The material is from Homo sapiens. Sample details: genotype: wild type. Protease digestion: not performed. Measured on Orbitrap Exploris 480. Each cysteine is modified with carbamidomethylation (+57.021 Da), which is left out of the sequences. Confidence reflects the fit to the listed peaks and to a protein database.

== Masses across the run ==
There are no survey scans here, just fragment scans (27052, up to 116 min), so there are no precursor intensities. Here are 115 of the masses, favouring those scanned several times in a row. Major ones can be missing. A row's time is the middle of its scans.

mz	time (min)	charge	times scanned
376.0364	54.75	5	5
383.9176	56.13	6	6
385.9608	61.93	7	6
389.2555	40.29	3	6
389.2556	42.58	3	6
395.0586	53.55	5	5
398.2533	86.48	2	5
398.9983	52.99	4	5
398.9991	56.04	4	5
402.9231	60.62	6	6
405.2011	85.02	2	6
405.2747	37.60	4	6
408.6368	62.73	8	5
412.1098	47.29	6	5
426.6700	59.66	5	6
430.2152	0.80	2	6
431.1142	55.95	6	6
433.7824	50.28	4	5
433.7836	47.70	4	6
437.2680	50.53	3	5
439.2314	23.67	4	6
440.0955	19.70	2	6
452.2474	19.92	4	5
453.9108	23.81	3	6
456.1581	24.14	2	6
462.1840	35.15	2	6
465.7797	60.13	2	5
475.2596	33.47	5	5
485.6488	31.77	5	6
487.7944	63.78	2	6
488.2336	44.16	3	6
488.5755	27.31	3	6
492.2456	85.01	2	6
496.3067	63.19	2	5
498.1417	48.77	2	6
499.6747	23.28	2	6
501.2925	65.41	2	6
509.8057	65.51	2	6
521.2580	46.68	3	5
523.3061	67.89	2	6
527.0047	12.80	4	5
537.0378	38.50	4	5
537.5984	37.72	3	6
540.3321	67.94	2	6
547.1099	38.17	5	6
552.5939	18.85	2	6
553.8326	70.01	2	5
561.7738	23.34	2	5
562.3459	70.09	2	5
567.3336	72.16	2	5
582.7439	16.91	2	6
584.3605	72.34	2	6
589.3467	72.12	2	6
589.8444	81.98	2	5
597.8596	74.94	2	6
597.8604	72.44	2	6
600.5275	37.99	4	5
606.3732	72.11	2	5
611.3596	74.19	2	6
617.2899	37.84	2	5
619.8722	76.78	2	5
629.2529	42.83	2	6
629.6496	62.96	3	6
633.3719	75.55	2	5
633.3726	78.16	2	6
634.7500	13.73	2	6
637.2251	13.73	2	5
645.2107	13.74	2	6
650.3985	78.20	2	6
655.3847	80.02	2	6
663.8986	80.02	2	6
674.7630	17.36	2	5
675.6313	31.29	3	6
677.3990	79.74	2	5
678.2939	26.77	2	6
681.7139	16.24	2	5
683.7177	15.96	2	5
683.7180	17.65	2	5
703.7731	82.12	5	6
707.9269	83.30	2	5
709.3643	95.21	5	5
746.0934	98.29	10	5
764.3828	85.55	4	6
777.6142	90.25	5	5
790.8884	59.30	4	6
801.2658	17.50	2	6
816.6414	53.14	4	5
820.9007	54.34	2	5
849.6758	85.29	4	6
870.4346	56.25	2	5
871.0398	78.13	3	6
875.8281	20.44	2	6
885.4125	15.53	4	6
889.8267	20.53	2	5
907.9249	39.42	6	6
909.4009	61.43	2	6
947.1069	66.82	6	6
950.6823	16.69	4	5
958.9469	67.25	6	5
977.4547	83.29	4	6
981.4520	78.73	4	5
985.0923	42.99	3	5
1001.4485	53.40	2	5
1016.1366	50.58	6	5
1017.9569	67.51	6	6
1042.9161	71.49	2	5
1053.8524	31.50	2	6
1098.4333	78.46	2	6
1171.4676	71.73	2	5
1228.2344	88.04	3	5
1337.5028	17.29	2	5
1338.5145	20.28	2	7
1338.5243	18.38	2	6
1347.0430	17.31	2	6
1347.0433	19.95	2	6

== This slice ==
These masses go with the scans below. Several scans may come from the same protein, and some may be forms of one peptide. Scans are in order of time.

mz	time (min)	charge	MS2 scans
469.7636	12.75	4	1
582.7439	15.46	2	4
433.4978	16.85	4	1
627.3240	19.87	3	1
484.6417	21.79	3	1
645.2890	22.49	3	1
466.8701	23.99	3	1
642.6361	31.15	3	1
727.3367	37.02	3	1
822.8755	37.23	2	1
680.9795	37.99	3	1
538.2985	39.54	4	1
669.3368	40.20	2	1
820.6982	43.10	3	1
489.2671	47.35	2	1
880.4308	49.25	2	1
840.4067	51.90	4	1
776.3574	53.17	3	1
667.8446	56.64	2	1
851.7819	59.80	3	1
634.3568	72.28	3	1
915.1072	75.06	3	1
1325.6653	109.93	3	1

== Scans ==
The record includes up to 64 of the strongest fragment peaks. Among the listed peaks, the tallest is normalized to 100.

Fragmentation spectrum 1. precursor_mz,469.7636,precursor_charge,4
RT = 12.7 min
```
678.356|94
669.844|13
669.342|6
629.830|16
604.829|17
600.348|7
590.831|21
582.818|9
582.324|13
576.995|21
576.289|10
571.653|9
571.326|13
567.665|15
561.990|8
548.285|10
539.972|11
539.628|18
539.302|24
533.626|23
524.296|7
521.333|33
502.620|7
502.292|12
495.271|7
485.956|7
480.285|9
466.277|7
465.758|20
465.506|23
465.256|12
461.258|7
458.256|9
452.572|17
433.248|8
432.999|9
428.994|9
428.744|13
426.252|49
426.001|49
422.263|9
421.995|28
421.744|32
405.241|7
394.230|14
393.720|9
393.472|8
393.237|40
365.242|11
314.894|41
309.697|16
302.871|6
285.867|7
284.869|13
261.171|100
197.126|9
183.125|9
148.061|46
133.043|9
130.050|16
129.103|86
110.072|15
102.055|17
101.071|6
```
Peaks accounted for: 101.07: imm Q | 102.06: imm E | 110.07: imm H | 130.05: y_1-H2O | 133.04: imm C(cam) | 148.06: y_1 | 261.17: b_4^2 | 309.70: b_5^2 | 365.24: a_3 | 393.24: b_3 | 452.57: y_11^3 | 465.26: parent-H2O^4 | 465.51: parent-NH3^4 | 465.76: parent-NH3^4 M+1 | 495.27: y_12^3 | 521.33: b_4 | 539.30: b_13^3 | 577.00: b_14^3 | 582.32: internal PKVQE | 629.83: y_10^2 | 669.84: y_11-NH3^2 | 678.36: y_11^2
Top hit: RVHKPPKVQEKCQLE
Estimated probability: 99%
Alternative assignments: -

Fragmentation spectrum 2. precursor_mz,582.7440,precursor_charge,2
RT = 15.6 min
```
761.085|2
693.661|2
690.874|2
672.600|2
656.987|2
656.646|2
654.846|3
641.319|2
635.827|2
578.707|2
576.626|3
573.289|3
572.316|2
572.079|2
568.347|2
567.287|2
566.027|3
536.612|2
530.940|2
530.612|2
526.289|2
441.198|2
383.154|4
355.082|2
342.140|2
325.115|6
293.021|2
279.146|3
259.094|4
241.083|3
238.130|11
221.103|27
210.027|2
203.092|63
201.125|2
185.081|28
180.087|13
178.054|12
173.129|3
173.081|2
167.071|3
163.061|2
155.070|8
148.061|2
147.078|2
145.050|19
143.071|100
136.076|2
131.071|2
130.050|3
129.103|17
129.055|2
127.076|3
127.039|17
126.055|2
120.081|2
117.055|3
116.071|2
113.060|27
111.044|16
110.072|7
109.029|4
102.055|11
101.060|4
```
Peaks accounted for: -
Top hit: no confident match

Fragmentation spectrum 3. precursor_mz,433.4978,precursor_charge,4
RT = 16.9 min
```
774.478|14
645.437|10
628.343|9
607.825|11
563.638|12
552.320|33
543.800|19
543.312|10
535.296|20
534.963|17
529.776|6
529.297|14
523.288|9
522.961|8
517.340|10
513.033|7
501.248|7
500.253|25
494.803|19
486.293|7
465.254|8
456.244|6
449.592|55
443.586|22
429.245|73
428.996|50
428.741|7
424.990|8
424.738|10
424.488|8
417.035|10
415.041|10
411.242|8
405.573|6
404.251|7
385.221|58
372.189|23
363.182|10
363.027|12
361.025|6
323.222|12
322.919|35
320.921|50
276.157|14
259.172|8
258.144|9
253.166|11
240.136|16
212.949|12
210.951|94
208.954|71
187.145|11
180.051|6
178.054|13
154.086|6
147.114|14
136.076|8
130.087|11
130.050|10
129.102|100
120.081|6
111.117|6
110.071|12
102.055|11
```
Peaks accounted for: 102.06: imm E | 129.10: y_1-H2O | 130.09: y_1-NH3 | 147.11: y_1 | 253.17: b_2-NH3 | 258.14: y_2-H2O | 259.17: y_4^2 | 276.16: y_2 | 323.22: y_5^2 | 363.18: b_6-H2O^2 | 372.19: b_6^2 | 385.22: b_3 | 404.25: y_3 | 411.24: y_10^3 | 429.00: parent-H2O^4 | 429.25: parent-NH3^4 | 449.59: y_11^3 | 486.29: y_8-NH3^2 | 494.80: y_8^2 | 500.25: b_4 | 517.34: y_4 | 543.31: y_9-H2O^2 | 543.80: y_9-NH3^2 | 552.32: y_9^2 | 607.83: b_10^2 | 628.34: b_5 | 645.44: y_5 | 774.48: y_6
Top hit: LRDDKDTIEKLKEK
Estimated probability: 99%
Alternative assignments: -

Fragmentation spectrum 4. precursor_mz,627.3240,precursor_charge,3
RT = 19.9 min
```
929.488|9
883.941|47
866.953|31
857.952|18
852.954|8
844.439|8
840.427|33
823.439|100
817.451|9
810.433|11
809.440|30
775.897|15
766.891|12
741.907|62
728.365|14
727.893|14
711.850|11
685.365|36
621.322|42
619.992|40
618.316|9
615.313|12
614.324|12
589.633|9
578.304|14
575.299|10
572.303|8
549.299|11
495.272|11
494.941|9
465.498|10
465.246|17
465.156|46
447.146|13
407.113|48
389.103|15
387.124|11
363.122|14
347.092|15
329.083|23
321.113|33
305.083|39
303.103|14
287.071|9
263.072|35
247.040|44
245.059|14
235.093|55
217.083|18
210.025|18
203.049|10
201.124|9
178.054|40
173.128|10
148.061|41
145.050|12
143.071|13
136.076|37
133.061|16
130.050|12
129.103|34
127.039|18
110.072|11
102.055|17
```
Peaks accounted for: 102.06: imm E | 130.05: y_1-H2O | 136.08: imm Y | 148.06: y_1 | 173.13: a_2 | 201.12: b_2 | 217.08: y_2-H2O | 235.09: y_2 | 589.63: y_15^3 | 621.32: parent-H2O^3 | 685.37: b_12^2 | 711.85: y_12^2 | 741.91: b_13^2 | 766.89: y_13-H2O^2 | 775.90: y_13^2 | 823.44: b_14^2 | 840.43: y_14^2 | 857.95: b_15-H2O^2 | 866.95: b_15^2 | 883.94: y_15^2
Top hit: LSEKAARARQEELYSE
Estimated probability: 99%
Alternative assignments: -

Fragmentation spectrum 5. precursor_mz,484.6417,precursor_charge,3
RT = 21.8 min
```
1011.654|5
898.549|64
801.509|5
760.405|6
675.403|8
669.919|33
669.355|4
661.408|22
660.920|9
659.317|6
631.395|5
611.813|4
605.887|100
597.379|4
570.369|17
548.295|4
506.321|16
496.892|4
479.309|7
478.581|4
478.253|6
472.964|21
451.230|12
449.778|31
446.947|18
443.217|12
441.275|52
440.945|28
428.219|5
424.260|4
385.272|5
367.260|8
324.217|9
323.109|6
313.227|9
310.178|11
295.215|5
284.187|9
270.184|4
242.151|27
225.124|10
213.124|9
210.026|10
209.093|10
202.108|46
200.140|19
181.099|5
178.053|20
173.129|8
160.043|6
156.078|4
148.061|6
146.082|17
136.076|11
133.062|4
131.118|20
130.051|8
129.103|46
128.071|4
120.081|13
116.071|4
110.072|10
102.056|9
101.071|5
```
Peaks accounted for: 101.07: imm Q | 102.06: imm E | 130.05: y_1-H2O | 148.06: y_1 | 200.14: internal AK | 225.12: b_2-NH3 | 242.15: b_2 | 313.23: internal AKI | 424.26: b_4-NH3 | 446.95: y_12^3 | 449.78: y_8^2 | 506.32: y_9^2 | 570.37: y_10^2 | 597.38: y_11-NH3^2 | 605.89: y_11^2 | 631.40: y_5 | 661.41: y_12-NH3^2 | 669.92: y_12^2 | 898.55: y_8
Top hit: IQAKIPGLKRKAE
Estimated probability: 99%
Alternative assignments: -

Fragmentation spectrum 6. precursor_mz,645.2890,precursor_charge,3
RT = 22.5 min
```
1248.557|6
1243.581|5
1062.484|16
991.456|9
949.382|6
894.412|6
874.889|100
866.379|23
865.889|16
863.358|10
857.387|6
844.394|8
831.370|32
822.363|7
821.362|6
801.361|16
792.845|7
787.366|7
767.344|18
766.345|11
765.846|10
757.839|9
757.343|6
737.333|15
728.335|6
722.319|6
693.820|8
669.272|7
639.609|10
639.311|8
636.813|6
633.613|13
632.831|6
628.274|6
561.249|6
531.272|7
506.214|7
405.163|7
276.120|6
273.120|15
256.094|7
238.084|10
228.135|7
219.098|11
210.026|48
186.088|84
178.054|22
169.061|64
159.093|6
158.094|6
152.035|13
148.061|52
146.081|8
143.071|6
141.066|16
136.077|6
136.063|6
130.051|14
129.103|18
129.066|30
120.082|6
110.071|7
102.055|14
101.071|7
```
Peaks accounted for: 101.07: imm Q | 102.06: imm E | 110.07: imm H | 129.07: internal GA | 130.05: y_1-H2O | 136.08: imm Y | 148.06: y_1 | 158.09: a_2 | 159.09: imm W | 169.06: b_2-NH3 | 186.09: b_2 | 219.10: y_2 | 256.09: b_3-NH3 | 273.12: b_3 | 276.12: y_3 | 405.16: y_4 | 506.21: y_5 | 639.61: parent-NH3^3 | 669.27: y_6 | 767.34: y_14^2 | 821.36: b_16-NH3^2 | 822.36: y_16-H2O^2 | 831.37: y_16^2 | 863.36: y_8 | 865.89: y_17-H2O^2 | 866.38: y_17-NH3^2 | 874.89: y_17^2 | 991.46: y_9 | 1062.48: y_10 | 1248.56: y_11
Top hit: GQSGAGNNWAKGHYTEGAE
Estimated probability: 99%
Alternative assignments: -

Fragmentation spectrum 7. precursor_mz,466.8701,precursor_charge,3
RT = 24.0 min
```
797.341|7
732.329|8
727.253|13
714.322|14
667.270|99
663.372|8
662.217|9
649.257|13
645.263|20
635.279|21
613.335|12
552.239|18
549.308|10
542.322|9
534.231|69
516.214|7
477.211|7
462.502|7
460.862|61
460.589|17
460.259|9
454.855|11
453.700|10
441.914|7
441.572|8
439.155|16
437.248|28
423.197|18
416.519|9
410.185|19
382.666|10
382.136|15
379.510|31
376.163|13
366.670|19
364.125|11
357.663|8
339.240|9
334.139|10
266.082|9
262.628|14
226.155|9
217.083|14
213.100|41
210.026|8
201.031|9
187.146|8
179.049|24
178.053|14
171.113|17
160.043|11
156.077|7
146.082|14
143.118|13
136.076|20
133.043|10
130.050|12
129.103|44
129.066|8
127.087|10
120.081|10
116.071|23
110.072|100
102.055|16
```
Peaks accounted for: 102.06: imm E | 110.07: imm H | 136.08: imm Y | 143.12: internal GI-CO | 171.11: internal GI | 213.10: y_2 | 217.08: a_2 | 334.14: b_6^2 | 357.66: y_7-H2O^2 | 364.13: b_3-H2O | 366.67: y_7^2 | 376.16: y_3 | 382.14: b_3 | 382.67: b_7^2 | 423.20: internal HGID | 439.16: b_4 | 460.86: parent-H2O^3 | 477.21: y_4 | 534.23: y_5 | 552.24: b_5 | 635.28: y_6 | 649.26: b_6-H2O | 667.27: b_6 | 714.32: y_7-H2O | 732.33: y_7
Top hit: DEHGIDPTGTYHG
Estimated probability: 99%
Alternative assignments: -

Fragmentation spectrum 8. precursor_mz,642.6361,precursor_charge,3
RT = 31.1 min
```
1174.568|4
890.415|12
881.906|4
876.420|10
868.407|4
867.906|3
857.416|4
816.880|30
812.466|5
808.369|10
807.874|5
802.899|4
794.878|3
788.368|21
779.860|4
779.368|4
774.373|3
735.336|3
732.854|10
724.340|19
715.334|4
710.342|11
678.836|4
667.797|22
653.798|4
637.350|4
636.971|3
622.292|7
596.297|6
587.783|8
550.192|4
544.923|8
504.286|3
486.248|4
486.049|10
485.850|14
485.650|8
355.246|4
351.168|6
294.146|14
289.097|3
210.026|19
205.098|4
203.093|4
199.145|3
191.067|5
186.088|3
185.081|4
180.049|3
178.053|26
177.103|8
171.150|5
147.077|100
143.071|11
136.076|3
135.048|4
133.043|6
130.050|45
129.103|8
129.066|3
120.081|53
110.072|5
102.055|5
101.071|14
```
Peaks accounted for: 101.07: imm Q | 102.06: imm E | 120.08: imm F | 129.07: y_1-H2O | 130.05: y_1-NH3 | 133.04: imm C(cam) | 147.08: y_1 | 171.15: a_2 | 177.10: internal GF-CO | 186.09: internal QG | 199.15: b_2 | 205.10: internal GF | 294.15: y_2 | 351.17: y_3 | 355.25: b_3 | 587.78: b_10^2 | 667.80: b_11^2 | 715.33: b_12-H2O^2 | 724.34: b_12^2 | 779.37: b_13-H2O^2 | 779.86: b_13-NH3^2 | 788.37: b_13^2 | 807.87: b_14-H2O^2 | 808.37: b_14-NH3^2 | 812.47: b_7 | 816.88: b_14^2 | 881.91: b_15-NH3^2 | 890.42: b_15^2
Top hit: VVRKEAESCDCLQGFQ
Estimated probability: 99%
Alternative assignments: -

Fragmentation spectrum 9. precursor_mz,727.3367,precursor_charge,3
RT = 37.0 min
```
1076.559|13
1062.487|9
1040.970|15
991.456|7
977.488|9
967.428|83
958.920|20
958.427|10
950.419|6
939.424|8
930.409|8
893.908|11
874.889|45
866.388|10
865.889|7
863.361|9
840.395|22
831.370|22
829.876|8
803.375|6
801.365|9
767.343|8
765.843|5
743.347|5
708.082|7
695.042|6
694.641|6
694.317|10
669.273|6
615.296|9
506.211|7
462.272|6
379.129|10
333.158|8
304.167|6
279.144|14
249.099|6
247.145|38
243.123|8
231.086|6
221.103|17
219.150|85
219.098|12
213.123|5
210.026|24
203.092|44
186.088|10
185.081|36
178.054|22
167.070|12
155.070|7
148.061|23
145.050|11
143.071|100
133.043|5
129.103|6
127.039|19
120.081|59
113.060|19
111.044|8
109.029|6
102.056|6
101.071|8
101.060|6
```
Compared with scan 6, the neutral mass is about 246.14 Da heavier. The peaks in common include scan 6's y_5, y_6, y_8, y_9, y_10, y_14^2, y_16^2 and y_17^2.
Peaks accounted for: 101.07: imm Q | 102.06: imm E | 120.08: imm F | 148.06: y_1 | 186.09: internal GQ | 219.10: y_2 | 219.15: a_2 | 247.15: b_2 | 304.17: b_3 | 333.16: internal FGQ | 506.21: y_5 | 669.27: y_6 | 767.34: y_14^2 | 831.37: y_16^2 | 863.36: y_8 | 865.89: y_17-H2O^2 | 866.39: y_17-H2O^2 M+1 | 874.89: y_17^2 | 930.41: y_18-NH3^2 | 958.43: y_19-H2O^2 | 958.92: y_19-NH3^2 | 967.43: y_19^2 | 991.46: y_9 | 1040.97: y_20^2 | 1062.49: y_10
Top hit: VFGQSGAGNNWAKGHYTEGAE
Estimated probability: 99%
Alternative assignments: -

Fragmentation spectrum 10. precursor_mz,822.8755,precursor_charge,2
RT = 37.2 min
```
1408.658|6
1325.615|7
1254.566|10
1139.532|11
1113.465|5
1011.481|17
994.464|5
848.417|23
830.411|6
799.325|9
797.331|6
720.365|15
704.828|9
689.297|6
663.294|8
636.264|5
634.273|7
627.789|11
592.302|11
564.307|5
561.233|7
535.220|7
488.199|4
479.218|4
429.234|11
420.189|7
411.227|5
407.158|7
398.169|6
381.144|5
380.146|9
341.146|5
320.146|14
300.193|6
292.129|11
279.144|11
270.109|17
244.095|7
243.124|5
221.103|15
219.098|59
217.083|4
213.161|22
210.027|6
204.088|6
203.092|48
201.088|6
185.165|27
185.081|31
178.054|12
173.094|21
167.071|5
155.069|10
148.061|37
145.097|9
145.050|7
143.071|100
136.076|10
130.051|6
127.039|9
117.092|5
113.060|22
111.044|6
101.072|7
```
Peaks accounted for: 101.07: imm Q | 130.05: y_1-H2O | 136.08: imm Y | 145.10: internal AT-CO | 148.06: y_1 | 173.09: internal AT | 185.17: a_2 | 201.09: y_2-H2O | 213.16: b_2 | 217.08: internal SE | 219.10: y_2 | 244.10: internal QD | 292.13: internal YQ | 300.19: b_3 | 320.15: y_3 | 380.15: internal SEY | 407.16: internal YQD | 411.23: b_4-H2O | 420.19: internal YQQ | 429.23: b_4 | 479.22: internal VSEY | 488.20: y_5-H2O | 535.22: internal QYQD | 564.31: a_5 | 592.30: b_5 | 634.27: y_6 | 720.37: b_6 | 797.33: y_7 | 830.41: b_7-H2O | 848.42: b_7 | 994.46: b_8-NH3 | 1011.48: b_8 | 1139.53: b_9 | 1254.57: b_10 | 1325.62: b_11 | 1408.66: b_12-H2O
Top hit: LVSEYQQYQDATAE
Estimated probability: 99%
Alternative assignments: -

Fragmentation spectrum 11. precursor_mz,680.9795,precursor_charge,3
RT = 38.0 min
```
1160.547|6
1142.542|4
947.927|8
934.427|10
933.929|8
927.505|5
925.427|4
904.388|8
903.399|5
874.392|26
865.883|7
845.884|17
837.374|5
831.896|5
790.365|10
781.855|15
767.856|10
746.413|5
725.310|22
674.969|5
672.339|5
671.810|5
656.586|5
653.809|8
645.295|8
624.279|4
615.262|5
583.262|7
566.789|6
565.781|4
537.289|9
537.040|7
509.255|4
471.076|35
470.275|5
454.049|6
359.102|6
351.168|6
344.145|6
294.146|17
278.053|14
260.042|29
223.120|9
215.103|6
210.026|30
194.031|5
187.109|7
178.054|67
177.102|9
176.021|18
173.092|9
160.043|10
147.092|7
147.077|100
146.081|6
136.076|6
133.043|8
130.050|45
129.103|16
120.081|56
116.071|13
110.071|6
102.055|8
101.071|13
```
Compared with scan 8, the neutral mass is about 115.03 Da heavier. The peaks in common include that scan's y_1, y_2 and y_3. Moved by the same mass, divided by the ion's charge: that scan's b_3 to 470.28 (b_4 here), b_10^2 to 645.30 (b_11^2 here), b_11^2 to 725.31 (b_12^2 here), b_12^2 to 781.86 (b_13^2 here), b_13^2 to 845.88 (b_14^2 here).
Peaks accounted for: 101.07: imm Q | 102.06: imm E | 120.08: imm F | 130.05: y_1-NH3 | 133.04: imm C(cam) | 147.08: y_1 | 187.11: a_2 | 215.10: b_2 | 294.15: y_2 | 351.17: y_3 | 470.28: b_4 | 645.30: b_11^2 | 674.97: parent-H2O^3 | 725.31: b_12^2 | 781.86: b_13^2 | 837.37: b_14-NH3^2 | 845.88: b_14^2 | 865.88: b_15-NH3^2 | 874.39: b_15^2 | 947.93: b_16^2
Top hit: DVVRKEAESCDCLQGFQ
Estimated probability: 99%
Alternative assignments: -

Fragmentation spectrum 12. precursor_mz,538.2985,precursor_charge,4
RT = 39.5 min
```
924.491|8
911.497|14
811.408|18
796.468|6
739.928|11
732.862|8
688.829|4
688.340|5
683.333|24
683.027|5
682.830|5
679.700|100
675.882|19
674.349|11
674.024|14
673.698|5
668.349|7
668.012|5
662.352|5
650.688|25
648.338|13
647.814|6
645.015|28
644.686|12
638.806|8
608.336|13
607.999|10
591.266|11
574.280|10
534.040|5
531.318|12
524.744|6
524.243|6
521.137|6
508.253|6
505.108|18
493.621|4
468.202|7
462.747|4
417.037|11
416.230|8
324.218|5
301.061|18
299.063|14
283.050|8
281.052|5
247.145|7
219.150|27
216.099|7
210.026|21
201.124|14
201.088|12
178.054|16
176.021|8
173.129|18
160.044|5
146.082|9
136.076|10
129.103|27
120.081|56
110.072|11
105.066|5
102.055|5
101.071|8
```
Peaks accounted for: 101.07: imm Q | 136.08: imm Y | 173.13: a_2 | 201.12: b_2 | 462.75: y_8^2 | 493.62: y_13^3 | 531.32: y_14^3 | 534.04: parent-NH3^4 | 608.00: y_16^3 | 608.34: y_16^3 M+1 | 648.34: y_6 | 650.69: y_17^3 | 675.88: y_12^2 | 679.70: y_18^3 | 739.93: y_13^2 | 796.47: y_14^2 | 811.41: y_7 | 911.50: y_16^2 | 924.49: y_8
Top hit: LSQDDIKGIQKLYGKRSNS
Estimated probability: 99%
Alternative assignments: -

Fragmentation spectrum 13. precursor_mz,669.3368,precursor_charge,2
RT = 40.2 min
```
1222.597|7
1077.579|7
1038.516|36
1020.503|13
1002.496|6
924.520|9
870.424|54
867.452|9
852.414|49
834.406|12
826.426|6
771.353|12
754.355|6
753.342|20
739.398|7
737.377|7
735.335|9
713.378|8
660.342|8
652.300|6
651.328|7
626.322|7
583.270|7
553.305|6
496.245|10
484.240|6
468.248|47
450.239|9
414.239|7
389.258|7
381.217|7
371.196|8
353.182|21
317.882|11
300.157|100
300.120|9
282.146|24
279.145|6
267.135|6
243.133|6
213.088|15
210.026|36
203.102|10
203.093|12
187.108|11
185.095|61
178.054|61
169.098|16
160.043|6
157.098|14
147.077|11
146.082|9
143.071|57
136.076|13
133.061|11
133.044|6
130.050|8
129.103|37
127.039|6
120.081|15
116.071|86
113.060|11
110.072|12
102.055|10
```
Peaks accounted for: 116.07: y_1 | 169.10: internal PA | 185.10: a_2 | 187.11: internal VS | 203.10: y_2 | 213.09: b_2 | 282.15: y_3-H2O | 300.12: b_3 | 300.16: y_3 | 353.18: y_4-H2O | 371.20: y_4 | 381.22: internal PSPV | 450.24: y_5-H2O | 468.25: y_5 | 496.25: b_5 | 583.27: b_6 | 652.30: b_7-H2O | 737.38: y_8-H2O | 753.34: b_8-H2O | 771.35: b_8 | 852.41: b_9-H2O | 870.42: b_9 | 1020.50: b_11-H2O | 1038.52: b_11 | 1222.60: b_13
Top hit: DPSPVSSTVPAPSP
Estimated probability: 99%
Alternative assignments: -

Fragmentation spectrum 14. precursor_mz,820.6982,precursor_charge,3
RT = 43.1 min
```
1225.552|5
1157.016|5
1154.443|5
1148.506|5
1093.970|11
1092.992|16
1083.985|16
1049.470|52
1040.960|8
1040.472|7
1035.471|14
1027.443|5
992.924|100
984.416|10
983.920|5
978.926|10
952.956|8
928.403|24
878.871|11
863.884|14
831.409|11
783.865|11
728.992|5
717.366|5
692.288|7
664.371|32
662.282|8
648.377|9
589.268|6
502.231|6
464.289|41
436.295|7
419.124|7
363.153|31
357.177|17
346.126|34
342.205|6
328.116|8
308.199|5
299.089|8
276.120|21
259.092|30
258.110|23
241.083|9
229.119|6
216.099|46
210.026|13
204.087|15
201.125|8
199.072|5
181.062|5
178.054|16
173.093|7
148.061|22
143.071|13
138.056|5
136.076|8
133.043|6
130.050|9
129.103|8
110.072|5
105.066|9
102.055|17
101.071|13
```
Peaks accounted for: 101.07: imm Q | 102.06: imm E | 110.07: imm H | 130.05: y_1-H2O | 133.04: imm C(cam) | 148.06: y_1 | 201.13: a_2 | 216.10: internal SQ | 229.12: b_2 | 258.11: y_2-H2O | 259.09: y_2-NH3 | 276.12: y_2 | 342.21: b_3 | 346.13: y_3-NH3 | 363.15: y_3 | 419.12: internal CEE | 502.23: b_4 | 589.27: b_5 | 717.37: b_6 | 783.87: b_14^2 | 831.41: b_7 | 863.88: b_15^2 | 928.40: b_16^2 | 983.92: b_17-H2O^2 | 984.42: b_17-NH3^2 | 992.92: b_17^2 | 1040.47: b_18-H2O^2 | 1040.96: b_18-NH3^2 | 1049.47: b_18^2 | 1083.99: b_19-H2O^2 | 1092.99: b_19^2 | 1148.51: b_20-NH3^2 | 1157.02: b_20^2 | 1225.55: b_10
Top hit: LDICSKNPCHNGGLCEEISQE
Estimated probability: 99%
Alternative assignments: -

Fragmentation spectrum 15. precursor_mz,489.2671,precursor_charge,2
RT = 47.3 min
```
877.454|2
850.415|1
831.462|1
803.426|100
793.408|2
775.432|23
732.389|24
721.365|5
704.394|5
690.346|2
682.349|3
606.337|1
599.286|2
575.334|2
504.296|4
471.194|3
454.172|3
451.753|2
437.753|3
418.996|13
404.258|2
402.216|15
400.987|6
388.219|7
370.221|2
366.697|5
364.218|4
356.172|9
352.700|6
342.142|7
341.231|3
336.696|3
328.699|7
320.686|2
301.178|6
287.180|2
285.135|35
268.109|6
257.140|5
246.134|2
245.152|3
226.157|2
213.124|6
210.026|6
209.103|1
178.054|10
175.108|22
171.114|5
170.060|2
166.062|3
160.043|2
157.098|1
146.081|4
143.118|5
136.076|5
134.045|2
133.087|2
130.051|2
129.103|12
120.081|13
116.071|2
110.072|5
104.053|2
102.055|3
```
Peaks accounted for: 104.05: imm M | 136.08: imm Y | 143.12: internal AV-CO | 157.10: y_2-H2O | 171.11: internal AV | 175.11: y_2 | 301.18: b_5^2 | 341.23: b_3 | 366.70: b_6^2 | 402.22: b_7^2 | 451.75: b_8^2 | 504.30: b_4 | 704.39: a_6 | 732.39: b_6 | 775.43: a_7 | 793.41: y_7 | 803.43: b_7
Top hit: ALRYPMAVG
Estimated probability: 99%
Alternative assignments: -

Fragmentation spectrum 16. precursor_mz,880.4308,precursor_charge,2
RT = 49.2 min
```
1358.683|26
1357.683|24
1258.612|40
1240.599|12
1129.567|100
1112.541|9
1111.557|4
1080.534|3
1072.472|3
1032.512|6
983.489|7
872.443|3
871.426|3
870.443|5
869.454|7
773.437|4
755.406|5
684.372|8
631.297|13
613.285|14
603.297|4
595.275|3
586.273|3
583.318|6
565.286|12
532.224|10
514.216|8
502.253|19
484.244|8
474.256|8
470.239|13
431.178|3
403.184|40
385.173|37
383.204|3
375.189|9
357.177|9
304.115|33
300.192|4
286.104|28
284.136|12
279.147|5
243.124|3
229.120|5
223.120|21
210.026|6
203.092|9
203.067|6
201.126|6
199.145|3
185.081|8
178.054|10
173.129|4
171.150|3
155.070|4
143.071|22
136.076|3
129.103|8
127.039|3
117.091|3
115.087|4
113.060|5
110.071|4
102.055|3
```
Peaks accounted for: 102.06: imm E | 110.07: imm H | 136.08: imm Y | 171.15: internal VV-CO | 199.15: internal VV | 203.07: b_2 | 229.12: internal VE | 284.14: y_2 | 286.10: b_3-H2O | 300.19: internal TVV | 304.12: b_3 | 375.19: a_4 | 383.20: y_3 | 385.17: b_4-H2O | 403.18: b_4 | 470.24: y_4 | 474.26: a_5 | 484.24: b_5-H2O | 502.25: b_5 | 565.29: y_10^2 | 583.32: y_5 | 603.30: a_6 | 613.29: b_6-H2O | 631.30: b_6 | 684.37: y_6 | 755.41: y_7 | 869.45: y_8 | 871.43: parent-H2O^2 | 1032.51: y_9 | 1111.56: y_10-H2O | 1112.54: y_10-NH3 | 1129.57: y_10 | 1240.60: y_11-H2O | 1258.61: y_11 | 1357.68: y_12 | 1358.68: y_12 M+1
Top hit: SDTVVEPYNATLSVHQ
Estimated probability: 99%
Alternative assignments: -

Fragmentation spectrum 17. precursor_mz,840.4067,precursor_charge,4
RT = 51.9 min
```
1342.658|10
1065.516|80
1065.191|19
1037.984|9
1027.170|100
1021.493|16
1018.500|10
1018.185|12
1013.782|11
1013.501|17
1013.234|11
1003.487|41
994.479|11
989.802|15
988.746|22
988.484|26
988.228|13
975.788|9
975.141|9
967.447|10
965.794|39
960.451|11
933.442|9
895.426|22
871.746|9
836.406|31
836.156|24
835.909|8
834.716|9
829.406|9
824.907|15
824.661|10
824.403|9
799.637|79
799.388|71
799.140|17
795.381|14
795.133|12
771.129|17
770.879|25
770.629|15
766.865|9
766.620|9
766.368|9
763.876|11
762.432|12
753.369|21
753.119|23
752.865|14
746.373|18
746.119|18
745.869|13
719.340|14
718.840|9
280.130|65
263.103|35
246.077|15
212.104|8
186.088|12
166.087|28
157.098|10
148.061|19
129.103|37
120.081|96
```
Peaks accounted for: -
Top hit: no reliable match

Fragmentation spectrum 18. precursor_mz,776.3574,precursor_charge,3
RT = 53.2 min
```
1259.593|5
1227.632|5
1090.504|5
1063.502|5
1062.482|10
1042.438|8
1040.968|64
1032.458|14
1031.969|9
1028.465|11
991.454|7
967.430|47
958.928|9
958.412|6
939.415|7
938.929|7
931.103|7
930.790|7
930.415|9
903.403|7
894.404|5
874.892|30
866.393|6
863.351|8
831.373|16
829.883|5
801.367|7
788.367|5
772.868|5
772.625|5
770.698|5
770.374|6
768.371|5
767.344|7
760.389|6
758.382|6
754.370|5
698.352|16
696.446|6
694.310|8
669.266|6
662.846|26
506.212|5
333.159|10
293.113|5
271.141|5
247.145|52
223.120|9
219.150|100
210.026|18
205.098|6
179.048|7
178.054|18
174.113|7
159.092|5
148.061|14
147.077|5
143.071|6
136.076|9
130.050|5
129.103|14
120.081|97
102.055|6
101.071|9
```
Compared with scan 9, this peptide measures about 147.06 Da heavier. The peaks in common include that scan's y_8, y_9, y_10, y_14^2, y_16^2, y_17^2, y_19^2 and y_20^2.
Peaks accounted for: 101.07: imm Q | 102.06: imm E | 120.08: imm F | 130.05: y_1-H2O | 136.08: imm Y | 148.06: y_1 | 159.09: imm W | 205.10: internal FG | 219.15: a_2 | 247.15: b_2 | 333.16: internal FGQ | 506.21: y_5 | 669.27: y_6 | 694.31: y_20^3 | 767.34: y_14^2 | 831.37: y_16^2 | 863.35: y_8 | 874.89: y_17^2 | 930.42: y_18-NH3^2 | 938.93: y_18^2 | 958.41: y_19-H2O^2 | 958.93: y_19-NH3^2 | 967.43: y_19^2 | 991.45: y_9 | 1031.97: y_20-H2O^2 | 1032.46: y_20-NH3^2 | 1040.97: y_20^2 | 1062.48: y_10 | 1090.50: b_21^2
Top hit: FVFGQSGAGNNWAKGHYTEGAE
Estimated probability: 99%
Alternative assignments: -

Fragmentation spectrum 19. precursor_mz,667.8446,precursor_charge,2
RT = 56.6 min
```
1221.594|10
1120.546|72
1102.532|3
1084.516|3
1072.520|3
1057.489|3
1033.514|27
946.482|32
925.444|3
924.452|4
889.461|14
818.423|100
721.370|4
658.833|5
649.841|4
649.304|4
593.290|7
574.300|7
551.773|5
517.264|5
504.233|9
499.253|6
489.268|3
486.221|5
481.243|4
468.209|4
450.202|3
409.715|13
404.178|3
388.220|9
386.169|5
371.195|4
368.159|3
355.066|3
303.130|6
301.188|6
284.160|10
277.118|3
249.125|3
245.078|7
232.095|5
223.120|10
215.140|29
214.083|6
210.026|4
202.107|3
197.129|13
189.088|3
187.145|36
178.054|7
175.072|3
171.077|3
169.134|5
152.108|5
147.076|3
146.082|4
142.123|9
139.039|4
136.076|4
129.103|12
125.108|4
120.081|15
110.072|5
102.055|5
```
Peaks accounted for: 120.08: imm F | 129.10: y_1-H2O | 147.08: internal SS-CO | 171.08: internal TS-H2O | 175.07: internal SS | 187.15: a_2 | 189.09: internal TS | 197.13: b_2-H2O | 214.08: internal SSG-H2O | 215.14: b_2 | 232.10: internal SSG | 284.16: b_3-H2O | 301.19: y_3 | 303.13: internal SSGA | 371.20: b_4-H2O | 388.22: y_4 | 409.72: y_7^2 | 489.27: a_6 | 499.25: b_6-H2O | 517.26: b_6 | 551.77: y_11-H2O^2 | 574.30: y_5 | 658.83: parent-H2O^2 | 721.37: y_6 | 818.42: y_7 | 889.46: y_8 | 946.48: y_9 | 1033.51: y_10 | 1102.53: y_11-H2O | 1120.55: y_11 | 1221.59: y_12
Top hit: LTSSGAPFWSGPK
Estimated probability: 99%
Alternative assignments: -

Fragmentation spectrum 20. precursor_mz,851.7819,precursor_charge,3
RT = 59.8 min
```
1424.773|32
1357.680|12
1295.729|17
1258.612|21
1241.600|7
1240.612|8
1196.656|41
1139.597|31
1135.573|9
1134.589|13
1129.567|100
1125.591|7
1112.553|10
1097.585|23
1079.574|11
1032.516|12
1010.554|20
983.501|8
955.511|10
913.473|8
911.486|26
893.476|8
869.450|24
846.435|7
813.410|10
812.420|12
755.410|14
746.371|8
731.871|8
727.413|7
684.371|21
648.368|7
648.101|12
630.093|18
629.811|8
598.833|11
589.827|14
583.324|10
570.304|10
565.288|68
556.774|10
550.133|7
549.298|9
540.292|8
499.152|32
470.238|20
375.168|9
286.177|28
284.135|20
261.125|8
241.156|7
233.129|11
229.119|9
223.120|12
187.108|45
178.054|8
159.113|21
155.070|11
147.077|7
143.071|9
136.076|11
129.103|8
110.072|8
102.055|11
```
Compared with scan 16, the neutral mass is about 793.48 Da heavier. The peaks in common include scan 16's y_6, y_7, y_8, y_9, y_10, y_10^2, y_11 and y_12. Moved by the same mass: that scan's b_3 to 1097.59 (b_11 here), b_4 to 1196.66 (b_12 here), b_5 to 1295.73 (b_13 here), b_6 to 1424.77 (b_14 here).
Peaks accounted for: 102.06: imm E | 110.07: imm H | 136.08: imm Y | 147.08: y_1 | 159.11: a_2 | 187.11: b_2 | 229.12: internal VE | 233.13: internal PY-CO | 261.13: internal PY | 284.14: y_2 | 286.18: b_3 | 375.17: internal PYN | 470.24: y_4 | 540.29: b_11-H2O^2 | 549.30: b_11^2 | 556.77: y_10-NH3^2 | 565.29: y_10^2 | 583.32: y_5 | 589.83: b_12-H2O^2 | 598.83: b_12^2 | 629.81: y_11^2 | 648.37: b_13^2 | 684.37: y_6 | 755.41: y_7 | 869.45: y_8 | 1032.52: y_9 | 1079.57: b_11-H2O | 1097.59: b_11 | 1112.55: y_10-NH3 | 1125.59: y_21-H2O^2 | 1129.57: y_10 | 1134.59: y_21^2 | 1196.66: b_12 | 1240.61: y_11-H2O | 1258.61: y_11 | 1295.73: b_13 | 1357.68: y_12 | 1424.77: b_14
Top hit: SVVPSPKVSDTVVEPYNATLSVHQ
Estimated probability: 99%
Alternative assignments: -

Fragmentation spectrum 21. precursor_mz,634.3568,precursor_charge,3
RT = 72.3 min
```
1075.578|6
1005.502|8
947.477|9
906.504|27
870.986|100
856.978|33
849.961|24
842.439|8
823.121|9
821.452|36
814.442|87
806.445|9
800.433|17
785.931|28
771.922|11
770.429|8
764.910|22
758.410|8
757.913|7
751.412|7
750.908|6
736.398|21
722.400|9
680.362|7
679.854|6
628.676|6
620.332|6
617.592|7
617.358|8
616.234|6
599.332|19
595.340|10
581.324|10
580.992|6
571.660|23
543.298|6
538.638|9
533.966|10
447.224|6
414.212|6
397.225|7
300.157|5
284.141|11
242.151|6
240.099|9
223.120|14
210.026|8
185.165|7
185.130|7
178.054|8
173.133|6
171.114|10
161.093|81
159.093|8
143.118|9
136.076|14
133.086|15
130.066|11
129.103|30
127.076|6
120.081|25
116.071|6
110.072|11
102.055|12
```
Peaks accounted for: 102.06: imm E | 110.07: imm H | 143.12: internal GL-CO | 159.09: imm W | 161.09: y_2 | 171.11: internal GL | 185.13: internal LA | 240.10: b_2 | 242.15: internal GLA | 284.14: internal PW | 397.23: internal PWL | 628.68: parent-NH3^3 | 679.85: b_11^2 | 736.40: b_12^2 | 785.93: b_13^2 | 814.44: b_14^2 | 870.99: b_15^2 | 906.50: b_16^2 | 947.48: b_8 | 1075.58: b_9
Top hit: [Gln->pyro-Glu]-QQATEHRLKPWLVGLAA
Estimated probability: 99%
Alternative assignments: -

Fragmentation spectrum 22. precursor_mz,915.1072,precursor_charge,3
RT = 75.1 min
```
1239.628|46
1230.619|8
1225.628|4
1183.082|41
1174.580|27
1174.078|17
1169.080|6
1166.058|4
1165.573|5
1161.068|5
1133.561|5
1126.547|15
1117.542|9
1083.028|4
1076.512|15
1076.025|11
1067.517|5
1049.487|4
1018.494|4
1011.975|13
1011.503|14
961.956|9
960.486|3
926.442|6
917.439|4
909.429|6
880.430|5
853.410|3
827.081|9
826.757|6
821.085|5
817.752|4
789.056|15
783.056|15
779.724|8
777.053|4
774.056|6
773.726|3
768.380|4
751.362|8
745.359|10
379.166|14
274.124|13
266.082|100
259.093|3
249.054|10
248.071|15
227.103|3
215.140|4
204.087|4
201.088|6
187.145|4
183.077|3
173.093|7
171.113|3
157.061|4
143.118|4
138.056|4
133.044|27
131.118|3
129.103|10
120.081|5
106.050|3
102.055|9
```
Peaks accounted for: 102.06: a_1 | 106.05: y_1 | 120.08: imm F | 133.04: imm C(cam) | 143.12: internal AV-CO | 171.11: internal AV | 173.09: a_2 | 183.08: b_2-H2O | 187.15: internal TL-CO | 201.09: b_2 | 215.14: internal TL | 248.07: y_2-H2O | 266.08: y_2 | 274.12: internal IC | 379.17: y_3 | 909.43: parent-NH3^3 | 917.44: b_15-H2O^2 | 926.44: b_15^2 | 961.96: b_16^2 | 1011.50: b_17^2 | 1049.49: b_9 | 1067.52: b_18-NH3^2 | 1076.03: b_18^2 | 1117.54: b_19-H2O^2 | 1126.55: b_19^2 | 1174.08: b_20-H2O^2 | 1174.58: b_20-NH3^2 | 1183.08: b_20^2 | 1230.62: b_21-H2O^2 | 1239.63: b_21^2
Top hit: EASNCFAIRHFENKFAVETLICS
Estimated probability: 90%
Alternative assignments: -

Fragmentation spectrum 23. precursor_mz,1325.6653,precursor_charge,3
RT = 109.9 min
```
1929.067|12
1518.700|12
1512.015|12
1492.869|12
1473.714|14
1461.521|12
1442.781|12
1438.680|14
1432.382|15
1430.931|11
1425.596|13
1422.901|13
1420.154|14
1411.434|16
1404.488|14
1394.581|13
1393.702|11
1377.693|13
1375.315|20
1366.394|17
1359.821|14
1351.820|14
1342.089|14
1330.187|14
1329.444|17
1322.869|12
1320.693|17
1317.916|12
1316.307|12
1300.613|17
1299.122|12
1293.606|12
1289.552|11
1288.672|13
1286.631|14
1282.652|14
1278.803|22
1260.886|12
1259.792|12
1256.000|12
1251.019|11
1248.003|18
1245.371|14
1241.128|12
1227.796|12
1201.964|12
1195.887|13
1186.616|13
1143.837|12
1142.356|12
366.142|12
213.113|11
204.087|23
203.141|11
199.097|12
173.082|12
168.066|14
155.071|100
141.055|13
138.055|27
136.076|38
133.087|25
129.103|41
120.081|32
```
Peaks accounted for: -
Top hit: unknown

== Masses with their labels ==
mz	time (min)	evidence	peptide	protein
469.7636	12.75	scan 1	RVHKPPKVQEKCQLE	ACTN4
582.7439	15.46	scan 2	not assigned	-
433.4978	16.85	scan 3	LRDDKDTIEKLKEK	RAC1 (or a close relative)
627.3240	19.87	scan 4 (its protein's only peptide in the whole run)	LSEKAARARQEELYSE	PLEC (rests on one peptide)
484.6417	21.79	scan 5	IQAKIPGLKRKAE	RTN4
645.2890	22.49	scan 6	GQSGAGNNWAKGHYTEGAE	TUBB (or a close relative)
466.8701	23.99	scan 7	DEHGIDPTGTYHG	TUBB (or a close relative)
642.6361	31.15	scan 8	VVRKEAESCDCLQGFQ	TUBB (or a close relative)
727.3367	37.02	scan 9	VFGQSGAGNNWAKGHYTEGAE	TUBB (or a close relative)
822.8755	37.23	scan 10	LVSEYQQYQDATAE	TUBB (or a close relative)
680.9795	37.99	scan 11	DVVRKEAESCDCLQGFQ	TUBB (or a close relative)
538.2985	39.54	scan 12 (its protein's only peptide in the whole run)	LSQDDIKGIQKLYGKRSNS	MMP7 (rests on one peptide)
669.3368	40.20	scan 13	DPSPVSSTVPAPSP	RTN4
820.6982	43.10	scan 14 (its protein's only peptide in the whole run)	LDICSKNPCHNGGLCEEISQE	MFGE8 (rests on one peptide)
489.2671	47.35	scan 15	ALRYPMAVG	RPL36
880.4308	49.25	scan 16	SDTVVEPYNATLSVHQ	TUBB (or a close relative)
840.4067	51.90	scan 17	not assigned	-
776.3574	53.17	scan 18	FVFGQSGAGNNWAKGHYTEGAE	TUBB (or a close relative)
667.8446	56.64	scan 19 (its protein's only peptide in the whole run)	LTSSGAPFWSGPK	UBA1 (rests on one peptide)
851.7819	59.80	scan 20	SVVPSPKVSDTVVEPYNATLSVHQ	TUBB (or a close relative)
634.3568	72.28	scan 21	[Gln->pyro-Glu]-QQATEHRLKPWLVGLAA	SMIM24
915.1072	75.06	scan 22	EASNCFAIRHFENKFAVETLICS	ITM2B
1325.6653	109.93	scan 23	not assigned	-

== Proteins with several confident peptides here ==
- Scans 5 and 13: 2 peptides of Reticulon-4 (RTN4, Q9NQC3). These scans cover residues 109-122 and 1180-1192 of its 1192 residues.
- Scans 6, 7, 8, 9, 10, 11, 16, 18 and 20: 9 peptides of Tubulin beta chain (TUBB, P07437). These scans cover residues 26-38, 90-111, 118-134, 168-191 and 418-431 of its 444 residues. Each could also come from a close relative.